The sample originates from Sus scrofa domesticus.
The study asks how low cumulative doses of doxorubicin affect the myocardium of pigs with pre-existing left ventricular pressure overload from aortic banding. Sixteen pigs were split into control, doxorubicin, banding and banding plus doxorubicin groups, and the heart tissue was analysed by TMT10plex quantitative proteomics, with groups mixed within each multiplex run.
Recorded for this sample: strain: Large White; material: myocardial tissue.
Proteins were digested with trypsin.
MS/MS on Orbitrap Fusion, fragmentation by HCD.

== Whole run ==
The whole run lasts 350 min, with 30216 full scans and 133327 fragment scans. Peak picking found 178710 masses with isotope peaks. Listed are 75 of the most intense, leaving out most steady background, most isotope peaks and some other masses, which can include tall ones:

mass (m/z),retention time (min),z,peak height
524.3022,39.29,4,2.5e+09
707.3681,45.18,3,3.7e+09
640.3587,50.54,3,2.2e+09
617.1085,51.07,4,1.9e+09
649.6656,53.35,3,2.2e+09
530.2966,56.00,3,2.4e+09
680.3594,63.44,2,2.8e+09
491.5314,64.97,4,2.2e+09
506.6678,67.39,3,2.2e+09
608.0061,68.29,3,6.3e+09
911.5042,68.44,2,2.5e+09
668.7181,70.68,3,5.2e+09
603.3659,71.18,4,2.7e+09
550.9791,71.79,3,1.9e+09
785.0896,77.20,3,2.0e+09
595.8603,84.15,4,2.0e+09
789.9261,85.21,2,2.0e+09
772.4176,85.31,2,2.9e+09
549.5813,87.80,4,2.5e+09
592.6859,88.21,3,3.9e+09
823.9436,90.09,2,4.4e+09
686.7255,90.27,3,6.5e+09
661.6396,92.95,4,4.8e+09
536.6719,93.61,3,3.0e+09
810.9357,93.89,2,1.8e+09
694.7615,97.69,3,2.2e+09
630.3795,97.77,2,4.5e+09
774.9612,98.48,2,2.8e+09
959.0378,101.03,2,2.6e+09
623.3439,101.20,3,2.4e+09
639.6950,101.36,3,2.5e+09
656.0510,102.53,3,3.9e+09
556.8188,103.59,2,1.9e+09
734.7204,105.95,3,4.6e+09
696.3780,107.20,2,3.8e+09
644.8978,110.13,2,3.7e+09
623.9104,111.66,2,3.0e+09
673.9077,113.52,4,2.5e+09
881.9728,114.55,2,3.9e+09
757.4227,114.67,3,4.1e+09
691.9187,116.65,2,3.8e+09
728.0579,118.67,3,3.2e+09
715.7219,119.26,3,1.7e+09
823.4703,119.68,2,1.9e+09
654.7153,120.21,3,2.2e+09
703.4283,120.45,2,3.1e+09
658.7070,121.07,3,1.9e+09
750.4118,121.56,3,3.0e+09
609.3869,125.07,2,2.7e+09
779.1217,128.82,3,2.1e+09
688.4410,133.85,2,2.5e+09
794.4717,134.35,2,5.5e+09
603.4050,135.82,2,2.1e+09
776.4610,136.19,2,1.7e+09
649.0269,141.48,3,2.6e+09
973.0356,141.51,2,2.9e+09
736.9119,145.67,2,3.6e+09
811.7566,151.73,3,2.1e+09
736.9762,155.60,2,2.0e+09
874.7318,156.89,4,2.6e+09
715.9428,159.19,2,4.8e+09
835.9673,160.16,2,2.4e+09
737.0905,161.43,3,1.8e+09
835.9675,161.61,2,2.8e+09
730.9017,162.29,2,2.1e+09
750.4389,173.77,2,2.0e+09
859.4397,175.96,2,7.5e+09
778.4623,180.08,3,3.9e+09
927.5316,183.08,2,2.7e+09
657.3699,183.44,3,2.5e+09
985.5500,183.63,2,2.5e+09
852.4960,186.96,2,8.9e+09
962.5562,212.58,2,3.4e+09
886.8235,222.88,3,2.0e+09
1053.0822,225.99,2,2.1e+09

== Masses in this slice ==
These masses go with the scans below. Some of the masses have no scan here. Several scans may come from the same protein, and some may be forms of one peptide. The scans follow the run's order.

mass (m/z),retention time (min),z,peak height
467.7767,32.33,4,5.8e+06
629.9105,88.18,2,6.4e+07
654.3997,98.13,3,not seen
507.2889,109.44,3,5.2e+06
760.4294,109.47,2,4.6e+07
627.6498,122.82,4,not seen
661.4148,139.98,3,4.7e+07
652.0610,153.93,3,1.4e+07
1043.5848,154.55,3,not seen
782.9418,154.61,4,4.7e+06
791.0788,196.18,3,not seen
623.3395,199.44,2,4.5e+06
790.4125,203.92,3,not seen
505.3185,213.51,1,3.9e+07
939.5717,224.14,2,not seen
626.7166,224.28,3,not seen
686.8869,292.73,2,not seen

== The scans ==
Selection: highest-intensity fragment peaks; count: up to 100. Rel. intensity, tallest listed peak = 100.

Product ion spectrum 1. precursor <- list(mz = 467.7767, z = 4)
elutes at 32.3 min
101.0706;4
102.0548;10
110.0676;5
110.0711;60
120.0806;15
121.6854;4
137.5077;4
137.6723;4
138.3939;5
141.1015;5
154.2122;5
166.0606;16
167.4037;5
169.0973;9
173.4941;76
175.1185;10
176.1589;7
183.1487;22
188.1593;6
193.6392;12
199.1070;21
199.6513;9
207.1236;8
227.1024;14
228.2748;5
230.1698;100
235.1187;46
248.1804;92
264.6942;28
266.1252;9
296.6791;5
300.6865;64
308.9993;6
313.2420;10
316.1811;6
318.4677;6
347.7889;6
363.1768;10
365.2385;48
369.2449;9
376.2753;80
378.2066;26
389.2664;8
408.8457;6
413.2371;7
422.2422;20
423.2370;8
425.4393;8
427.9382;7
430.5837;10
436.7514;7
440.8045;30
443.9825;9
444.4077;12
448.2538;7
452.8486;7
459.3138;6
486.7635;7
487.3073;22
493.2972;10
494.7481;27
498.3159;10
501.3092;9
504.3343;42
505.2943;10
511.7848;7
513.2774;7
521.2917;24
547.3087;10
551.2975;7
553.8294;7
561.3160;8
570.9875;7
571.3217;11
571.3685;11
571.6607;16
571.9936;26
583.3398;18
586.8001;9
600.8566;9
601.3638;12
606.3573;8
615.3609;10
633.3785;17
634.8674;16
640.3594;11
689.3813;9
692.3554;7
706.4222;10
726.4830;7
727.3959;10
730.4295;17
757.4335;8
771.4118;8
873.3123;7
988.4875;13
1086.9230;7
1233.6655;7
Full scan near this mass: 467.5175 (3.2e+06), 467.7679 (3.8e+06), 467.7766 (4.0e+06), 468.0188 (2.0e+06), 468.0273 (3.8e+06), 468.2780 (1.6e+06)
Candidates, best first:
#1 [TMT6plex]-RVDGSEDFK[TMT6plex]K[TMT6plex], 99%
Source protein: Fibrinogen gamma chain (FGG, A0A8D1JIK3)
Peak annotations: intact tag 230.1698 | y1+ 376.2753 | b3++ 300.6865 | y3++ 440.8045 | b7++ 494.7481 | b3-NH3+ 583.3398 | y7++ 634.8674 | Imm-F 120.0806 | b7+ 988.4875 | b1++ 193.6392 | b4-NH3+ 640.3594 | Imm-E 102.0548 | b5-NH3+ 727.3959 | y4++ 498.3159 | y6++ 606.3573 | y5-H2O++ 553.8294

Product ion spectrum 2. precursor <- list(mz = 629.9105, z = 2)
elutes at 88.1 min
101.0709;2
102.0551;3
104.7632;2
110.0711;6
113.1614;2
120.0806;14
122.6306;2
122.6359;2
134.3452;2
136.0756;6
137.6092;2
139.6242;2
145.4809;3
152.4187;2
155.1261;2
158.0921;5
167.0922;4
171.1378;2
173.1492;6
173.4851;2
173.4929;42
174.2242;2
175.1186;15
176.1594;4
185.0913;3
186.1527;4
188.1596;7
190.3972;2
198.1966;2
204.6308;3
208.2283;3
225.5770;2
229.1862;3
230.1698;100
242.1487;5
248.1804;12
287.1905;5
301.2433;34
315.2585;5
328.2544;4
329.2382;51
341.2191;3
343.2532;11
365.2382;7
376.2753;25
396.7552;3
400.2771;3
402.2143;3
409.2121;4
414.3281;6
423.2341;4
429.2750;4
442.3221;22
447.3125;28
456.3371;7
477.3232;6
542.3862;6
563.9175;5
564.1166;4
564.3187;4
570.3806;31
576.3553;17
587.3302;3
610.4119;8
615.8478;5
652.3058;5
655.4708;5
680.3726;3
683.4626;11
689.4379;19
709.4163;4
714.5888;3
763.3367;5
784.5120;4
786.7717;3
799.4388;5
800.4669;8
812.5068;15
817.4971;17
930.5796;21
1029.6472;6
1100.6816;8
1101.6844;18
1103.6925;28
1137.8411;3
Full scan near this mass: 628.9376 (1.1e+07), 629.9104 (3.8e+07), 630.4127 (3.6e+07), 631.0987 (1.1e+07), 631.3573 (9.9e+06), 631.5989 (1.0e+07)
Candidates, best first:
#1 [TMT6plex]-VIQLEAK[TMT6plex], 99%
Source protein: Fibrinogen gamma chain (FGG, A0A8D1JIK3)
Peak annotations: intact tag 230.1698 | b1+ 329.2382 | a1+ 301.2433 | b3+ 570.3806 | y2+ 447.3125 | y1+ 376.2753 | b2+ 442.3221 | y6+ 930.5796 | y4+ 689.4379 | y5+ 817.4971 | y3+ 576.3553 | b5+ 812.5068 | b4+ 683.4626 | y5-NH3+ 800.4669 | a3+ 542.3862 | a2+ 414.3281 | a4+ 655.4708 | a5+ 784.5120 | Imm-E 102.0551 | Imm-Q 101.0709

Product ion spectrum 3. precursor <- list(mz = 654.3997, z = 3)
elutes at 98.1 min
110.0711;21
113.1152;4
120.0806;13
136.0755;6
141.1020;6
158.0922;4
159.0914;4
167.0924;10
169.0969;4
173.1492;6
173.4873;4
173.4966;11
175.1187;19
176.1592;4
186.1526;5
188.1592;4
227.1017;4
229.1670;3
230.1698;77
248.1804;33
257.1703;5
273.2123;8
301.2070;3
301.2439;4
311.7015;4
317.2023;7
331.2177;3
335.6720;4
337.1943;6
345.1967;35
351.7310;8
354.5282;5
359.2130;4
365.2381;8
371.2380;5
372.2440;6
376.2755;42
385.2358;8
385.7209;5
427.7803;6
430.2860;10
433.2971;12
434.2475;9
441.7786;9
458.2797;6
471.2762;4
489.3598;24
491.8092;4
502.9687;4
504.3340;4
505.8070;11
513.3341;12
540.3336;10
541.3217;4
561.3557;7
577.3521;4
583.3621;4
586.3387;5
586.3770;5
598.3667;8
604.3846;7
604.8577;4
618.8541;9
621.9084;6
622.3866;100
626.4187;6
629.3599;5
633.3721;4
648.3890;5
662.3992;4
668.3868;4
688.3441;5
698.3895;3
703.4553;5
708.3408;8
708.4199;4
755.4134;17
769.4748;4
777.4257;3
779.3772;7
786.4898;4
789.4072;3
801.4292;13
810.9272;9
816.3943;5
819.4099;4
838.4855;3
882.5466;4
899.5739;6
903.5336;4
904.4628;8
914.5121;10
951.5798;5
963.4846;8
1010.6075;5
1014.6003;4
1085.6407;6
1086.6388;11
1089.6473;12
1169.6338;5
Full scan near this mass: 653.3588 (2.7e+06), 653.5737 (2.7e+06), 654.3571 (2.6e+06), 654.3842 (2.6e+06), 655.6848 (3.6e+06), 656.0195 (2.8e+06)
Candidates, best first: unassigned

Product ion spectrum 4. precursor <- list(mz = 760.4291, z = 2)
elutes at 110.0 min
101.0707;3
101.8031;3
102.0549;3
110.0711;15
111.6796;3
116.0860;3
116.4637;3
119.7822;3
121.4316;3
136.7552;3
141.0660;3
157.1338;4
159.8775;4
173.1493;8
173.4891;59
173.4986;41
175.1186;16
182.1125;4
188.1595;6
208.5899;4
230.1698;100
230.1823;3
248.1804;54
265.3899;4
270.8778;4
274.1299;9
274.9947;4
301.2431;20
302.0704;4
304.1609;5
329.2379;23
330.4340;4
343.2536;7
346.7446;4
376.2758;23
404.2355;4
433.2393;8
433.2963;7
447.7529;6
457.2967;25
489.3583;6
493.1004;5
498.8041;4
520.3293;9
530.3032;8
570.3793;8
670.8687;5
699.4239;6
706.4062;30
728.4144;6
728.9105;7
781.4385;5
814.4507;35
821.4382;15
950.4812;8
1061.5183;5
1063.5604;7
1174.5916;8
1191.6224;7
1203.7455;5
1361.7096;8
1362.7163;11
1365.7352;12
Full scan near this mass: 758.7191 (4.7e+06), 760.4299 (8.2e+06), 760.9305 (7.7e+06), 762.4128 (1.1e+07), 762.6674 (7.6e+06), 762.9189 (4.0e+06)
Candidates, best first:
#1 [TMT6plex]-VQLEDWSGK[TMT6plex], 99%
Source protein: Fibrinogen gamma chain (FGG, A0A8D1JIK3)
Peak annotations: intact tag 230.1698 | b5+ 814.4507 | y4+ 706.4062 | b2+ 457.2967 | y1+ 376.2758 | b1+ 329.2379 | a1+ 301.2431 | y5+ 821.4382 | y3+ 520.3293 | y6+ 950.4812 | y8-NH3+ 1174.5916 | b3+ 570.3793 | y7+ 1063.5604 | y2+ 433.2963 | y8+ 1191.6224 | b4+ 699.4239 | Imm-E 102.0549 | Imm-Q 101.0707

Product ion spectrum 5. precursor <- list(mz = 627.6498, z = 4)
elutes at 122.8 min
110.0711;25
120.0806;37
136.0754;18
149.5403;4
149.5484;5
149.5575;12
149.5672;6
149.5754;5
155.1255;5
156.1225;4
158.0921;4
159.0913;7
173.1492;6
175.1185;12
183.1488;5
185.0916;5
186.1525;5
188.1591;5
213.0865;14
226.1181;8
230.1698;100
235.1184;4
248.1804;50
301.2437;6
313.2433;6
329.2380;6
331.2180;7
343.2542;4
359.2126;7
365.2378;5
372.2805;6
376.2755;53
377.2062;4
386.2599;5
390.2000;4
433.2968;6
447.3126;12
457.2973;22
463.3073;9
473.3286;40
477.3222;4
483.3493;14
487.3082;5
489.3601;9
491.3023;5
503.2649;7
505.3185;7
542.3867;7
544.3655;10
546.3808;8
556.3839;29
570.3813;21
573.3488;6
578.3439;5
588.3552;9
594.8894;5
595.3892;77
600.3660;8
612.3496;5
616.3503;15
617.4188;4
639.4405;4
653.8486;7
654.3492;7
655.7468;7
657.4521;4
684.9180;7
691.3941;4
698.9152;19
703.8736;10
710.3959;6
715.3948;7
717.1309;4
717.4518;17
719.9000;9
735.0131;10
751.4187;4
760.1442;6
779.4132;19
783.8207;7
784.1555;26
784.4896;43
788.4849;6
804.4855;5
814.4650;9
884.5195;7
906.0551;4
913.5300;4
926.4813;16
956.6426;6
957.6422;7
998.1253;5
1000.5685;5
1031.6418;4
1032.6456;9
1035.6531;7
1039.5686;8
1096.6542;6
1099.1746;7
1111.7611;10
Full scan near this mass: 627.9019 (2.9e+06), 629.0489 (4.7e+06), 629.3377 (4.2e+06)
Candidates, best first:
#1 [TMT6plex]-ESGLYFIK[TMT6plex]PLK[TMT6plex]APK[TMT6plex], 99%
Source protein: Fibrinogen gamma chain (FGG, A0A8D1JIK3)
Peak annotations: intact tag 230.1698 | y1+ 376.2755 | y2+ 473.3286 | Imm-F 120.0806 | y6++ 556.3839 | b8++ 698.9152 | b5+ 779.4132 | Imm-Y 136.0754 | b6+ 926.4813 | b4+ 616.3503 | y3+ 544.3655 | y6+ 1111.7611 | y7++ 735.0131 | a4+ 588.3552 | b7+ 1039.5686 | b1+ 359.2126 | a1+ 331.2180 | b3+ 503.2649 | internal LK[TMT6plex]A 542.3867 | a5+ 751.4187 | y13+++ 717.1309 | internal PLK[TMT6plex]A 639.4405
Probably mixed in: [TMT6plex]-VQIFAPDVPQMHVVDHSK[TMT6plex], 4+, precursor 627.10. Ions: b2+ 457.2973 | y2+ 463.3073 | b3+ 570.3813 | y3+ 600.3660 | y4+ 715.3948 | b4+ 717.4518 | b5+ 788.4849 | y5+ 814.4650 | y6+ 913.5300 | b7+ 1000.5685

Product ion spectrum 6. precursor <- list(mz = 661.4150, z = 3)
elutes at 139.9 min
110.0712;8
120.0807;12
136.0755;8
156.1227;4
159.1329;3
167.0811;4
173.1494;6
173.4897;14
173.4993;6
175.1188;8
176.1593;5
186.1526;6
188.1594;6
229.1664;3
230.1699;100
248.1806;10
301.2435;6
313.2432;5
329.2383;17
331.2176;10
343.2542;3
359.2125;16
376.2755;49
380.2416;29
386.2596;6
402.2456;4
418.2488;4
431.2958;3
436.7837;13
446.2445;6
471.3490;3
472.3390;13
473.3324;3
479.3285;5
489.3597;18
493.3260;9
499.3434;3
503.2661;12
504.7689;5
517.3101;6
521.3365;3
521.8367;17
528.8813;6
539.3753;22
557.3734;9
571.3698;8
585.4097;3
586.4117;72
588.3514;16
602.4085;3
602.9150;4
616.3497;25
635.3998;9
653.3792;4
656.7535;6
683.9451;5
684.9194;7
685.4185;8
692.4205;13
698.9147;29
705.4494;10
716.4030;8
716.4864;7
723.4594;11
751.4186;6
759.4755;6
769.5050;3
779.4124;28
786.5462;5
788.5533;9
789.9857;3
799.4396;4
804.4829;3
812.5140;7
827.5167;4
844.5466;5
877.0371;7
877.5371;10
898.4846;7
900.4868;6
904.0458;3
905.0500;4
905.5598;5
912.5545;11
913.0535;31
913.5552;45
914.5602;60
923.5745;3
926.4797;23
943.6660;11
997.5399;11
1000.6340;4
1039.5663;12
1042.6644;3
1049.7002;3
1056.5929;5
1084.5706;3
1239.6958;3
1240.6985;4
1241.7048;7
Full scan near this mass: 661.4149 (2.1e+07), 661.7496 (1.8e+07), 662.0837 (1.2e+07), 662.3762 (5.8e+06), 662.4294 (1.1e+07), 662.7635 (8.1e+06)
Against scan 5, this peptide measures about 525.35 Da lighter. Recurring here: that scan's b1+, b3+, b4+, b5+, b6+, b7+, b8++ and y1+. Shifted by that mass, divided by the ion's charge: scan 5's y6+ to 586.4117 (y3+ here), y7++ to 472.3390 (y4++ here).
Candidates, best first:
#1 [TMT6plex]-ESGLYFIK[TMT6plex]PLK[TMT6plex], 99%
Source protein: Fibrinogen gamma chain (FGG, A0A8D1JIK3)
Peak annotations: intact tag 230.1699 | y3+ 586.4117 | y1+ 376.2755 | b8++ 698.9147 | b5+ 779.4124 | b4+ 616.3497 | b6+ 926.4797 | y2+ 489.3597 | b1+ 359.2125 | a4+ 588.3514 | y4++ 472.3390 | b7+ 1039.5663 | Imm-F 120.0807 | b3+ 503.2661 | y4+ 943.6660 | a1+ 331.2176 | Imm-Y 136.0755 | y10++ 812.5140 | a6+ 898.4846 | b2+ 446.2445 | y5++ 528.8813 | a5+ 751.4186 | y7++ 683.9451 | y6++ 13C 602.9150 | a2+ 418.2488 | y2-H2O+ 471.3490 | y6++ 602.4085
Probably mixed in: [TMT6plex]-VPLPSLSPTM[Oxidation]QAGTIAR, 3+, precursor 662.04. Ions: y1+ 175.1188 | y5+ 517.3101 | b3+ 539.3753 | y7+ 716.4030 | b5+ 723.4594 | b7+ 923.5745

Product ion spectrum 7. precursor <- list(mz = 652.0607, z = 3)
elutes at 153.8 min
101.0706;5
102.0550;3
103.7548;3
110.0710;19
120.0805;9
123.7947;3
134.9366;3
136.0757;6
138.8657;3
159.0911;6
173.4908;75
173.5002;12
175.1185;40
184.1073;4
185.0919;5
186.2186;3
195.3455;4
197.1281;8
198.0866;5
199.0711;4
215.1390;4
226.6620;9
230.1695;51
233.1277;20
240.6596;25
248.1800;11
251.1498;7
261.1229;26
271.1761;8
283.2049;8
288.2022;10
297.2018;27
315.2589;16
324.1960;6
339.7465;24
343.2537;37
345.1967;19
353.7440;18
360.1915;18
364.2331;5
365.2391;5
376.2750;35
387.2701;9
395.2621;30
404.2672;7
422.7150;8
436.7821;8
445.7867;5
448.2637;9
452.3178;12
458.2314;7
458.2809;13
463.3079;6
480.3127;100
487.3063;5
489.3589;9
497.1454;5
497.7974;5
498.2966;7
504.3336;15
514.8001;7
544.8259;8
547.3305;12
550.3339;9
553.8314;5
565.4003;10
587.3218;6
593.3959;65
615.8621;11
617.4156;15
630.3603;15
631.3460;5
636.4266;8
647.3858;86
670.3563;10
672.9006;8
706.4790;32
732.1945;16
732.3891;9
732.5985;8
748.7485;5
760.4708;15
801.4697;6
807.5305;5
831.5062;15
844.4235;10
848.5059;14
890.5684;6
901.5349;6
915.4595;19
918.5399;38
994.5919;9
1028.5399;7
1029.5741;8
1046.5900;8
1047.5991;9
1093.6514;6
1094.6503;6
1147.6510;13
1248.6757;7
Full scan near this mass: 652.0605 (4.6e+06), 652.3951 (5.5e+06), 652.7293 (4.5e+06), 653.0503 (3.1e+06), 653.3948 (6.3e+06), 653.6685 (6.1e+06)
Candidates, best first:
#1 [TMT6plex]-IHLITTQSAIPYVLR, 99%
Source protein: Fibrinogen gamma chain (FGG, A0A8D1JIK3)
Peak annotations: b2+ 480.3127 | y5+ 647.3858 | b3+ 593.3959 | intact tag 230.1695 | y1+ 175.1185 | y8+ 918.5399 | b1+ 343.2537 | b4+ 706.4790 | b5-H2O++ 395.2621 | b3++ 297.2018 | internal PY 261.1229 | b2++ 240.6596 | internal PY-CO 233.1277 | Imm-H 110.0710 | b4++ 353.7440 | internal PYV 360.1915 | a1+ 315.2589 | y7+ 831.5062 | y5-NH3+ 630.3603 | y6+ 760.4708 | y10+ 1147.6510 | a2+ 452.3178 | a3+ 565.4003 | y2+ 288.2022 | y4+ 550.3339 | y9+ 13C 1047.5991 | y3+ 387.2701 | y2-NH3+ 271.1761 | y9-NH3+ 1029.5741 | y9+ 1046.5900 | internal IT-H2O 197.1281 | internal HL 251.1498 | y9-H2O++ 514.8001 | b5++ 404.2672 | Imm-Y 136.0757 | b6-H2O+ 890.5684 | y5++ 324.1960 | b5+ 807.5305 | b6-H2O++ 445.7867 | Imm-Q 101.0706 | internal HLI 364.2331 | internal IT 215.1390

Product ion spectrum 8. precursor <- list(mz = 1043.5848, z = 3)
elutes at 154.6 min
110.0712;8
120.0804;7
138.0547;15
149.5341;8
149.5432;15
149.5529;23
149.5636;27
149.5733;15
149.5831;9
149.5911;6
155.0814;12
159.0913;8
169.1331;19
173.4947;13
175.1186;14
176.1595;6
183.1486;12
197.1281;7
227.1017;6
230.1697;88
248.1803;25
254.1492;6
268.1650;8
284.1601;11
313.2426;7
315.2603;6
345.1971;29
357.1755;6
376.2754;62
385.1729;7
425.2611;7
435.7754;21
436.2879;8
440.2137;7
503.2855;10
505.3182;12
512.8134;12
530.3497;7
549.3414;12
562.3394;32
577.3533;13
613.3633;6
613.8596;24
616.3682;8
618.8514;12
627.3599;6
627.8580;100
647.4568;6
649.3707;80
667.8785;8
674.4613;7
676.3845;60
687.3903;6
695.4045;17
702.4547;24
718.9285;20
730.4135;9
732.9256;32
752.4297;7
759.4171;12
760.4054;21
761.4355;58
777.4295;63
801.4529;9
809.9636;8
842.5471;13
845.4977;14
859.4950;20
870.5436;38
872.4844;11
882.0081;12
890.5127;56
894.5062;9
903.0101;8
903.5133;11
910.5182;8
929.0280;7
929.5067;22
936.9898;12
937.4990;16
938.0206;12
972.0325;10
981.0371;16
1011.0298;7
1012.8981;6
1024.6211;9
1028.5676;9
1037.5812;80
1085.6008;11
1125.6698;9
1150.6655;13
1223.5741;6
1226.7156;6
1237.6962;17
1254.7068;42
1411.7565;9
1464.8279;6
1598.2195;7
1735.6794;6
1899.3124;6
Candidates, best first:
#1 [TMT6plex]-DK[TMT6plex]PAPGTEPLGPVSSSIFLQSGEK[TMT6plex], 99%
Source protein: Proline rich basic protein 1 (PROB1, A0A8D1AE57)
Peak annotations: b8++ 627.8580 | intact tag 230.1697 | y7+ 1037.5812 | y4+ 649.3707 | y5+ 777.4295 | y1+ 376.2754 | b9++ 676.3845 | b11++ 761.4355 | y6+ 890.5127 | b8+ 1254.7068 | b4+ 870.5436 | b10++ 732.9256 | y3+ 562.3394 | b1+ 345.1971 | b2+ 702.4547 | y16-NH3++ 929.5067 | b4++ 435.7754 | y5-NH3+ 760.4054 | b13++ 859.4950 | internal PV-CO 169.1331 | y9+ 1237.6962 | b16-H2O++ 981.0371 | y8+ 1150.6655 | a4+ 842.5471 | b6++ 512.8134 | internal PG 155.0814 | y16++ 938.0206 | y5-H2O+ 759.4171 | y2+ 505.3182 | b8-H2O++ 618.8514 | b14++ 13C 903.5133 | internal PVS 284.1601 | b12-NH3++ 801.4529 | b7+ 1125.6698 | b6+ 1024.6211 | y11+ 1411.7565 | b14-NH3++ 894.5062 | internal PLG 268.1650 | b14++ 903.0101 | b12++ 809.9636 | a2+ 674.4613 | Imm-F 120.0804 | b11-H2O++ 752.4297 | internal PV 197.1281 | internal PGTE 385.1729 | a8+ 1226.7156 | internal GPV 254.1492 | internal EP 227.1017

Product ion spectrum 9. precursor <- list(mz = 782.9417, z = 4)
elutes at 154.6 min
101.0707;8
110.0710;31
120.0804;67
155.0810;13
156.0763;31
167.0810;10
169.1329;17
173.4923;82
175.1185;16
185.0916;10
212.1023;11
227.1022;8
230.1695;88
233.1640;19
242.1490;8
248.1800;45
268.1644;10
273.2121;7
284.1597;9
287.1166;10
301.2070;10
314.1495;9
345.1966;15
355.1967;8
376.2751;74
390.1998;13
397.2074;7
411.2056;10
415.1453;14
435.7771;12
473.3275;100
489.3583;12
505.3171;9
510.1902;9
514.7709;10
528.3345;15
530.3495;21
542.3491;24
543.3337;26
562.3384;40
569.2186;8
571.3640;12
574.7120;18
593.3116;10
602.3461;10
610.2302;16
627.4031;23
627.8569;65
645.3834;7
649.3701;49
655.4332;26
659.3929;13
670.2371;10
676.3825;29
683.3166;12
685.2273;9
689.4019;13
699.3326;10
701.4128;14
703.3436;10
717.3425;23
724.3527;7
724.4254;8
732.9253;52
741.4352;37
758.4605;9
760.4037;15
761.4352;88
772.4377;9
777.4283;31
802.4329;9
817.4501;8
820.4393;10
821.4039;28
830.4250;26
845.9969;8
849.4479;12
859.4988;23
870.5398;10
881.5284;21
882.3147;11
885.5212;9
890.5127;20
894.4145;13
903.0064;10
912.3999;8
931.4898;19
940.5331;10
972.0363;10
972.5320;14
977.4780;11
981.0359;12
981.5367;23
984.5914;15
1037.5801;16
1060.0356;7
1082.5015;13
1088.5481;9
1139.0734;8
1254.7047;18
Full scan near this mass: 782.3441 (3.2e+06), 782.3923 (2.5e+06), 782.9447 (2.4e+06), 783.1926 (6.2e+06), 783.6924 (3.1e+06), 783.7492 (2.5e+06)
Same neutral mass as scan 8, in a different charge state and at about the same time. Recurring here: scan 8's b14++, y1+, y2+, y3+, y4+, y5+, y6+ and y7+.
Candidates, best first:
#1 [TMT6plex]-DK[TMT6plex]PAPGTEPLGPVSSSIFLQSGEK[TMT6plex], 99%
Source protein: Proline rich basic protein 1 (PROB1, A0A8D1AE57)
Peak annotations: b11++ 761.4352 | intact tag 230.1695 | y1+ 376.2751 | Imm-F 120.0804 | b8++ 627.8569 | b10++ 732.9253 | y4+ 649.3701 | y3+ 562.3384 | y5+ 777.4283 | b9++ 676.3825 | b13++ 859.4988 | b16-NH3++ 981.5367 | y6+ 890.5127 | b8+ 1254.7047 | y7+ 1037.5801 | b1+ 345.1966 | y5-NH3+ 760.4037 | b16-H2O++ 981.0359 | b4++ 435.7771 | internal PLG 268.1644 | b14++ 903.0064 | b4+ 870.5398 | y2+ 505.3171 | internal PVS 284.1597 | Imm-Q 101.0707 | internal EPLG 397.2074
Probably mixed in: [TMT6plex]-ALQLPEPGLEMH, 2+, precursor 782.42. Ions: y1+ 156.0763 | y2+ 287.1166 | b3+ 542.3491 | b4+ 655.4332 | y6+ 683.3166 | b6+ 881.5284

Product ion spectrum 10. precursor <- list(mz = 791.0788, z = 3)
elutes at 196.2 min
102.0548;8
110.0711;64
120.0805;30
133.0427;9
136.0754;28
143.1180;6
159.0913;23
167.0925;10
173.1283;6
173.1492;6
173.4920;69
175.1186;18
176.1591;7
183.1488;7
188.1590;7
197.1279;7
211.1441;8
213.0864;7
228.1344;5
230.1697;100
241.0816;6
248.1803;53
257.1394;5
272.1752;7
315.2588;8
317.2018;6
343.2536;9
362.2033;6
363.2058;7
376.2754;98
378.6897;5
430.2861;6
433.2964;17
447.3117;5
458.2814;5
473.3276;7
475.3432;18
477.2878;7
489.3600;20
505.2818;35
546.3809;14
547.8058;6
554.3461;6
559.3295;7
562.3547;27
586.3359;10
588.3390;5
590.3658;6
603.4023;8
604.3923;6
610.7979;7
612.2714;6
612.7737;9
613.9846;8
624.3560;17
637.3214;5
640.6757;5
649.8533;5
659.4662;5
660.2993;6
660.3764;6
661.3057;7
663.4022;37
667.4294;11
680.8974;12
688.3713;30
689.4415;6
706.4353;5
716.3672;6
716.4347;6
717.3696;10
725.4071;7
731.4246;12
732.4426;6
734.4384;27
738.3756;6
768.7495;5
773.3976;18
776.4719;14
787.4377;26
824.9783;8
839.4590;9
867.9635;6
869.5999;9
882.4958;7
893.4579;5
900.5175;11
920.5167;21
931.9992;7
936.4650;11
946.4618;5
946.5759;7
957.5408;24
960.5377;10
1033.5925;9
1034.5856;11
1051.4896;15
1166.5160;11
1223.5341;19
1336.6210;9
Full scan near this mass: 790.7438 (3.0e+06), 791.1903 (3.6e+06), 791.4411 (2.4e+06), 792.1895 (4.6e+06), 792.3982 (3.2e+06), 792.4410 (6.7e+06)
Candidates, best first:
#1 [TMT6plex]-SSTPNGYDN[Deamidated]GIIWATWK[TMT6plex] via the M+2 peak, 90%
Source protein: Fibrinogen gamma chain (FGG, A0A8D1JIK3)
Peak annotations: intact tag 230.1697 | y1+ 376.2754 | y3+ 663.4022 | b3+ 505.2818 | Imm-Y 136.0754 | y4+ 734.4384 | y2+ 562.3547 | Imm-W 159.0913 | y5+ 920.5167 | b10+ 1223.5341 | b6+ 773.3976 | b8+ 1051.4896 | b7+ 936.4650 | b9+ 1166.5160 | b11+ 1336.6210 | y6+ 1033.5925 | a3+ 477.2878 | b1+ 317.2018 | y4-H2O+ 716.4347

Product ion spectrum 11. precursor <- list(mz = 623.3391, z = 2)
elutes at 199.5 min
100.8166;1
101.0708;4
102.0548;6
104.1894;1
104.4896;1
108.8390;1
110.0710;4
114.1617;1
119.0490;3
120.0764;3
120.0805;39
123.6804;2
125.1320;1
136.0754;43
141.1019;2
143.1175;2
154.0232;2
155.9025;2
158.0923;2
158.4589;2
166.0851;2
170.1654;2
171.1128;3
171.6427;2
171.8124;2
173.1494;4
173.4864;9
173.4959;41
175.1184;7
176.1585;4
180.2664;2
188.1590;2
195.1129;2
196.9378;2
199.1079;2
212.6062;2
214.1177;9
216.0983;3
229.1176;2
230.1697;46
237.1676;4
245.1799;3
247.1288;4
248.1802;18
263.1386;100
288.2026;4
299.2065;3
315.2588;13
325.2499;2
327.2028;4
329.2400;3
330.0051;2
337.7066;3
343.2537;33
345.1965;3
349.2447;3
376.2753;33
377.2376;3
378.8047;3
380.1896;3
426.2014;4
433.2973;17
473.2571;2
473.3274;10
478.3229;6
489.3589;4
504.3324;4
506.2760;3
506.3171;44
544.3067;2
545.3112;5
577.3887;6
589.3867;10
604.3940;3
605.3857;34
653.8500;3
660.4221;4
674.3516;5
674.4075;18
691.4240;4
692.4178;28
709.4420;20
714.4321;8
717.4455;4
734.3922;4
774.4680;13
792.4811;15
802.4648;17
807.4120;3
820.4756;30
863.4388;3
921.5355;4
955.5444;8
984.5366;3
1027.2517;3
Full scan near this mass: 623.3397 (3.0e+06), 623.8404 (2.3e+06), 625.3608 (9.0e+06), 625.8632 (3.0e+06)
Candidates, best first:
#1 [TMT6plex]-IYVSQYPF, 99%
Source protein: Fibulin-5 (FBLN5, A0A8D1IY11)
Peak annotations: y2+ 263.1386 | intact tag 230.1697 | b2+ 506.3171 | Imm-Y 136.0754 | Imm-F 120.0805 | b3+ 605.3857 | b1+ 343.2537 | b5+ 820.4756 | b4+ 692.4178 | b4-H2O+ 674.4075 | b5-H2O+ 802.4648 | a5+ 792.4811 | a1+ 315.2588 | a2+ 478.3229 | a3+ 577.3887 | y3+ 426.2014 | Imm-Q 101.0708 | internal SQ 216.0983 | y1+ 166.0851

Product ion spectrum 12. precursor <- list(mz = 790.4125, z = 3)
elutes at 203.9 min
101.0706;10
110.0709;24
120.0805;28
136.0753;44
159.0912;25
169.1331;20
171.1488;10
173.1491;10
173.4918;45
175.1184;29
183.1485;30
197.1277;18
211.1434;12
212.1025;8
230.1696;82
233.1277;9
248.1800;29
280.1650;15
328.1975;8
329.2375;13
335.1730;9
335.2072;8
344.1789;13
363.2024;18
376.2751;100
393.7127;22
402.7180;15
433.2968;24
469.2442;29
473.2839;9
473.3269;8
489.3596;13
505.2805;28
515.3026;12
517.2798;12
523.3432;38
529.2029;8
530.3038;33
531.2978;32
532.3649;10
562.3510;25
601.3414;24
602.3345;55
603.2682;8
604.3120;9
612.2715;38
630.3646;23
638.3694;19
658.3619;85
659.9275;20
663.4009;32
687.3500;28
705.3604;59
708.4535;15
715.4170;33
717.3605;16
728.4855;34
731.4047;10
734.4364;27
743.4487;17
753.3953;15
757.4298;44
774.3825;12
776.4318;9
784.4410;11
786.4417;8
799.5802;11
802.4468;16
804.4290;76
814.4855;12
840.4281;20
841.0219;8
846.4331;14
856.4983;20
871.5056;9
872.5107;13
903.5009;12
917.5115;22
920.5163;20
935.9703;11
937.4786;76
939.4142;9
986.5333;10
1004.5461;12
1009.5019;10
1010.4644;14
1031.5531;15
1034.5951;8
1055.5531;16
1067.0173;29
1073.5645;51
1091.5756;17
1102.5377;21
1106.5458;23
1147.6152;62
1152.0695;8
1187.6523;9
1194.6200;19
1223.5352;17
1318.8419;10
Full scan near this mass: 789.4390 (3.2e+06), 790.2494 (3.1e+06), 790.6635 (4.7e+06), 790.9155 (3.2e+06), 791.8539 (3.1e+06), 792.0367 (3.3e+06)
Candidates, best first:
#1 [TMT6plex]-SSTPN[Deamidated]GYDNGIIWATWK[TMT6plex], 98%
Source protein: Fibrinogen gamma chain (FGG, A0A8D1JIK3)
Peak annotations: y1+ 376.2751 | intact tag 230.1696 | b4+ 602.3345 | Imm-Y 136.0753 | y3+ 663.4009 | b3+ 505.2805 | y4+ 734.4364 | Imm-W 159.0912 | y2+ 562.3510 | y5+ 920.5163 | b10+ 1223.5352 | b5+ 717.3605 | b6+ 774.3825

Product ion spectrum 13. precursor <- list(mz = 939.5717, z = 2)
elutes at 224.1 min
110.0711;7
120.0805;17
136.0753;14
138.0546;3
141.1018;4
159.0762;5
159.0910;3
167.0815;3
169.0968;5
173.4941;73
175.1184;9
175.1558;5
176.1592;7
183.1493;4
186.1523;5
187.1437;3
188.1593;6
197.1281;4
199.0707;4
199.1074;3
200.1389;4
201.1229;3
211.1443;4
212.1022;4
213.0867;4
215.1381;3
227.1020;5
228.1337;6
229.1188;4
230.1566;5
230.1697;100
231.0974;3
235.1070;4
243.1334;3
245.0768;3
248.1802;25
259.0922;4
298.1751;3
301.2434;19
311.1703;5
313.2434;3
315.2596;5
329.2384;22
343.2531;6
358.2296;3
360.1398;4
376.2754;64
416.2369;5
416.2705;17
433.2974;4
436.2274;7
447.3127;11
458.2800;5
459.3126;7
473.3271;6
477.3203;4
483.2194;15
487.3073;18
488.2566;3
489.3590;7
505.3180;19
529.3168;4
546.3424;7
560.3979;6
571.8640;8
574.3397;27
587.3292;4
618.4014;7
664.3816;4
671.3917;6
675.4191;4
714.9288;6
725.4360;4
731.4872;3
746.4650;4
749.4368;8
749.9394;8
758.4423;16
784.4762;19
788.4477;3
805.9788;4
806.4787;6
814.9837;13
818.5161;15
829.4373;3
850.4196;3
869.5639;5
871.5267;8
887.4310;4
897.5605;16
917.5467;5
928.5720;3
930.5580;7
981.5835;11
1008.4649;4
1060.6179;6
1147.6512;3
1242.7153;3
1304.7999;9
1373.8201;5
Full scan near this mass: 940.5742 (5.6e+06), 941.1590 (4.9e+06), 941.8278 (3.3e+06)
Candidates, best first:
#1 [TMT6plex]-VSASPLLYSLIEK[TMT6plex], 99%
Source protein: Transferrin receptor protein 1 (TFRC, Q8HZV3)
Peak annotations: intact tag 230.1697 | y1+ 376.2754 | b4+ 574.3397 | b1+ 329.2384 | b6+ 784.4762 | a1+ 301.2434 | y2+ 505.3180 | b3+ 487.3073 | b2+ 416.2705 | b7+ 897.5605 | y5+ 818.5161 | Imm-Y 136.0753 | y6+ 981.5835 | y9+ 1304.7999 | a3+ 459.3126 | y3+ 618.4014 | a4+ 546.3424 | precursor-H2O++ 930.5580 | b8+ 1060.6179 | b5+ 671.3917 | b11+ 1373.8201 | a7+ 869.5639 | y4+ 731.4872 | b9+ 1147.6512 | internal SPL 298.1751

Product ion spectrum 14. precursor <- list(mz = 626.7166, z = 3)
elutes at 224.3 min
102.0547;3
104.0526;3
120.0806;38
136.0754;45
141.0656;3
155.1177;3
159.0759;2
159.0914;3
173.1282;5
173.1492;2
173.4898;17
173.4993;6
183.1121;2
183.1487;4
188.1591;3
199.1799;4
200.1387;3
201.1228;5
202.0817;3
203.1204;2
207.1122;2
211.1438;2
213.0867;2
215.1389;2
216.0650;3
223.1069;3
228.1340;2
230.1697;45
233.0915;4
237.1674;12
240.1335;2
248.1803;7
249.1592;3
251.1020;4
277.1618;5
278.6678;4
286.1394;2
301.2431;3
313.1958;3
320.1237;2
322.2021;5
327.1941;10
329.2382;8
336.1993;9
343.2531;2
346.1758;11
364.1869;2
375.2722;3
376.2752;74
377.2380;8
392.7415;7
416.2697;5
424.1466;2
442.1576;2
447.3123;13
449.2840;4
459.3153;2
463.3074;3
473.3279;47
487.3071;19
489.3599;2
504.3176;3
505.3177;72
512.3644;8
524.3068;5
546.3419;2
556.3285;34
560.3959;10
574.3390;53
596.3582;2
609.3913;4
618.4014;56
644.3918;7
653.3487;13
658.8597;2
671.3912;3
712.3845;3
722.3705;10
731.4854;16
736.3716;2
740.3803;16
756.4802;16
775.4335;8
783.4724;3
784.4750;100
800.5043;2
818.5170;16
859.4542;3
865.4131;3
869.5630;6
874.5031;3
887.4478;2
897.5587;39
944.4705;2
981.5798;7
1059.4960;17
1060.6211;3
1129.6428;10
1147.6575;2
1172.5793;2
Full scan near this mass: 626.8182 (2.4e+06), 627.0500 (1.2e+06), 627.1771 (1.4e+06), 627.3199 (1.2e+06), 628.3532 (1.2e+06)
Same neutral mass as scan 13, at another charge and at about the same time. Recurring here: that scan's b8+, b9+, y1+, y2+, y3+, y4+, y5+ and y6+.
Candidates, best first:
#1 [TMT6plex]-VSASPLLYSLIEK[TMT6plex], 99%
Source protein: Transferrin receptor protein 1 (TFRC, Q8HZV3)
Peak annotations: b6+ 784.4750 | y1+ 376.2752 | y2+ 505.3177 | y3+ 618.4014 | b4+ 574.3390 | intact tag 230.1697 | Imm-Y 136.0754 | b7+ 897.5587 | b4-H2O+ 556.3285 | b3+ 487.3071 | y5+ 818.5170 | y4+ 731.4854 | a6+ 756.4802 | internal LYS-H2O 346.1758 | b9-H2O+ 1129.6428 | b1+ 329.2382 | y6+ 981.5798 | y9-NH3++ 644.3918 | a7+ 869.5630 | internal SL-CO 173.1282 | internal SL 201.1228 | b2+ 416.2697 | internal PL-CO 183.1487 | internal YS-H2O 233.0915 | internal YS 251.1020 | internal YS-CO 223.1069 | Imm-E 102.0547 | b8+ 1060.6211 | a1+ 301.2431 | b5+ 671.3912 | internal SA-H2O 141.0656 | internal SA 159.0759 | a4+ 546.3419 | internal PL 211.1438 | internal LYS 364.1869 | internal SL-H2O 183.1121 | b9+ 1147.6575 | y5-H2O+ 800.5043 | a3+ 459.3153

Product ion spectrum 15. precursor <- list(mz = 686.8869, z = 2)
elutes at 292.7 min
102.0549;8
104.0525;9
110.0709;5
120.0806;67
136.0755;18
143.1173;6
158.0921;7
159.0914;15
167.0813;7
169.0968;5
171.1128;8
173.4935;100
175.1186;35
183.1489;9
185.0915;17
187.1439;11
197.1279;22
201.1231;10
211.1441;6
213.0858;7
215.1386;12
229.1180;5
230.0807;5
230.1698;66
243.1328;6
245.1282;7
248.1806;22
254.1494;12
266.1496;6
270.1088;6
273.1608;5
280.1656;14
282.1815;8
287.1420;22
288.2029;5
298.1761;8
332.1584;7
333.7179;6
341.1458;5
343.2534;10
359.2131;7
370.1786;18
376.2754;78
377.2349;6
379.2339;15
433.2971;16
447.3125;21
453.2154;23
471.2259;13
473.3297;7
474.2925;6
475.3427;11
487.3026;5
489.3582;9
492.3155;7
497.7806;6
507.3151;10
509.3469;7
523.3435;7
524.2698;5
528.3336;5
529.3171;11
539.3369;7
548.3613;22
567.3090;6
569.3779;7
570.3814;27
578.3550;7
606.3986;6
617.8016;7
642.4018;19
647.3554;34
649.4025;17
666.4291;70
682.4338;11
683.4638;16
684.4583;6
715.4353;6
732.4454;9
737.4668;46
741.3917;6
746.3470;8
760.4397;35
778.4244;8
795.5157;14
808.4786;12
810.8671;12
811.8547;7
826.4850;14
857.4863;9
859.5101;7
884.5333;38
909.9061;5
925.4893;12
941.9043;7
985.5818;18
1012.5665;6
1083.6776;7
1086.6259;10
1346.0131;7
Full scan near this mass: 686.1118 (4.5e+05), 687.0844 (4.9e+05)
Candidates, best first:
#1 [Acetyl]-MLTTFAPPALLR, 99%
Source protein: Proline rich basic protein 1 (PROB1, A0A8D1AE57)
Peak annotations: y6+ 666.4291 | Imm-F 120.0806 | y7+ 737.4668 | y8+ 884.5333 | y1+ 175.1186 | b2+ 287.1420 | y9+ 985.5818 | b3-H2O+ 370.1786 | y6-NH3+ 649.4025 | internal PPAL 379.2339 | b4-H2O+ 471.2259 | y10+ 1086.6259 | Imm-M 104.0525 | internal PAL 282.1815 | y1-NH3+ 158.0921 | y5+ 569.3779 | internal PPALL 492.3155 | internal APP 266.1496 | y6++ 333.7179 | y2+ 288.2029
Probably mixed in: [TMT6plex]-SSVSGIVATVFGATGFLGR, 3+, precursor 685.72. Ions: b5+ 647.3554 | b6+ 760.4397 | y8+ 778.4244 | b7+ 859.5101 | y9+ 925.4893

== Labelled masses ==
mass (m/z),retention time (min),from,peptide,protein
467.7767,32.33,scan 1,[TMT6plex]-RVDGSEDFK[TMT6plex]K[TMT6plex],FGG
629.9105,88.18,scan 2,[TMT6plex]-VIQLEAK[TMT6plex],FGG
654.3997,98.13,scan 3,not assigned,-
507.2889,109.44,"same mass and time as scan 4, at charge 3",[TMT6plex]-VQLEDWSGK[TMT6plex],FGG
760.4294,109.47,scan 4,[TMT6plex]-VQLEDWSGK[TMT6plex],FGG
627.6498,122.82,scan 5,[TMT6plex]-ESGLYFIK[TMT6plex]PLK[TMT6plex]APK[TMT6plex],FGG
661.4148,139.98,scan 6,[TMT6plex]-ESGLYFIK[TMT6plex]PLK[TMT6plex],FGG
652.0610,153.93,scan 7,[TMT6plex]-IHLITTQSAIPYVLR,FGG
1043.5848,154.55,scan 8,[TMT6plex]-DK[TMT6plex]PAPGTEPLGPVSSSIFLQSGEK[TMT6plex],PROB1
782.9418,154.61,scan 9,[TMT6plex]-DK[TMT6plex]PAPGTEPLGPVSSSIFLQSGEK[TMT6plex],PROB1
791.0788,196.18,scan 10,[TMT6plex]-SSTPNGYDN[Deamidated]GIIWATWK[TMT6plex] via the M+2 peak,FGG
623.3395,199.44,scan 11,[TMT6plex]-IYVSQYPF,FBLN5
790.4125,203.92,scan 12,[TMT6plex]-SSTPN[Deamidated]GYDNGIIWATWK[TMT6plex],FGG
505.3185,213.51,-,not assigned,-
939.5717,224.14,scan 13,[TMT6plex]-VSASPLLYSLIEK[TMT6plex],TFRC
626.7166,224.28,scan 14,[TMT6plex]-VSASPLLYSLIEK[TMT6plex],TFRC
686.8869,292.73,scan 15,[Acetyl]-MLTTFAPPALLR,PROB1

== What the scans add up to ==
- Scans 1, 2, 4, 5, 6, 7, 10 and 12: 7 peptides of Fibrinogen gamma chain (FGG, A0A8D1JIK3). These scans cover residues 155-161, 190-203, 224-233, 260-283 and 384-400 of its 454 residues.
- Scans 8, 9 and 15: 2 peptides of Proline rich basic protein 1 (PROB1, A0A8D1AE57). These scans cover residues 1-12 and 325-348 of its 1019 residues.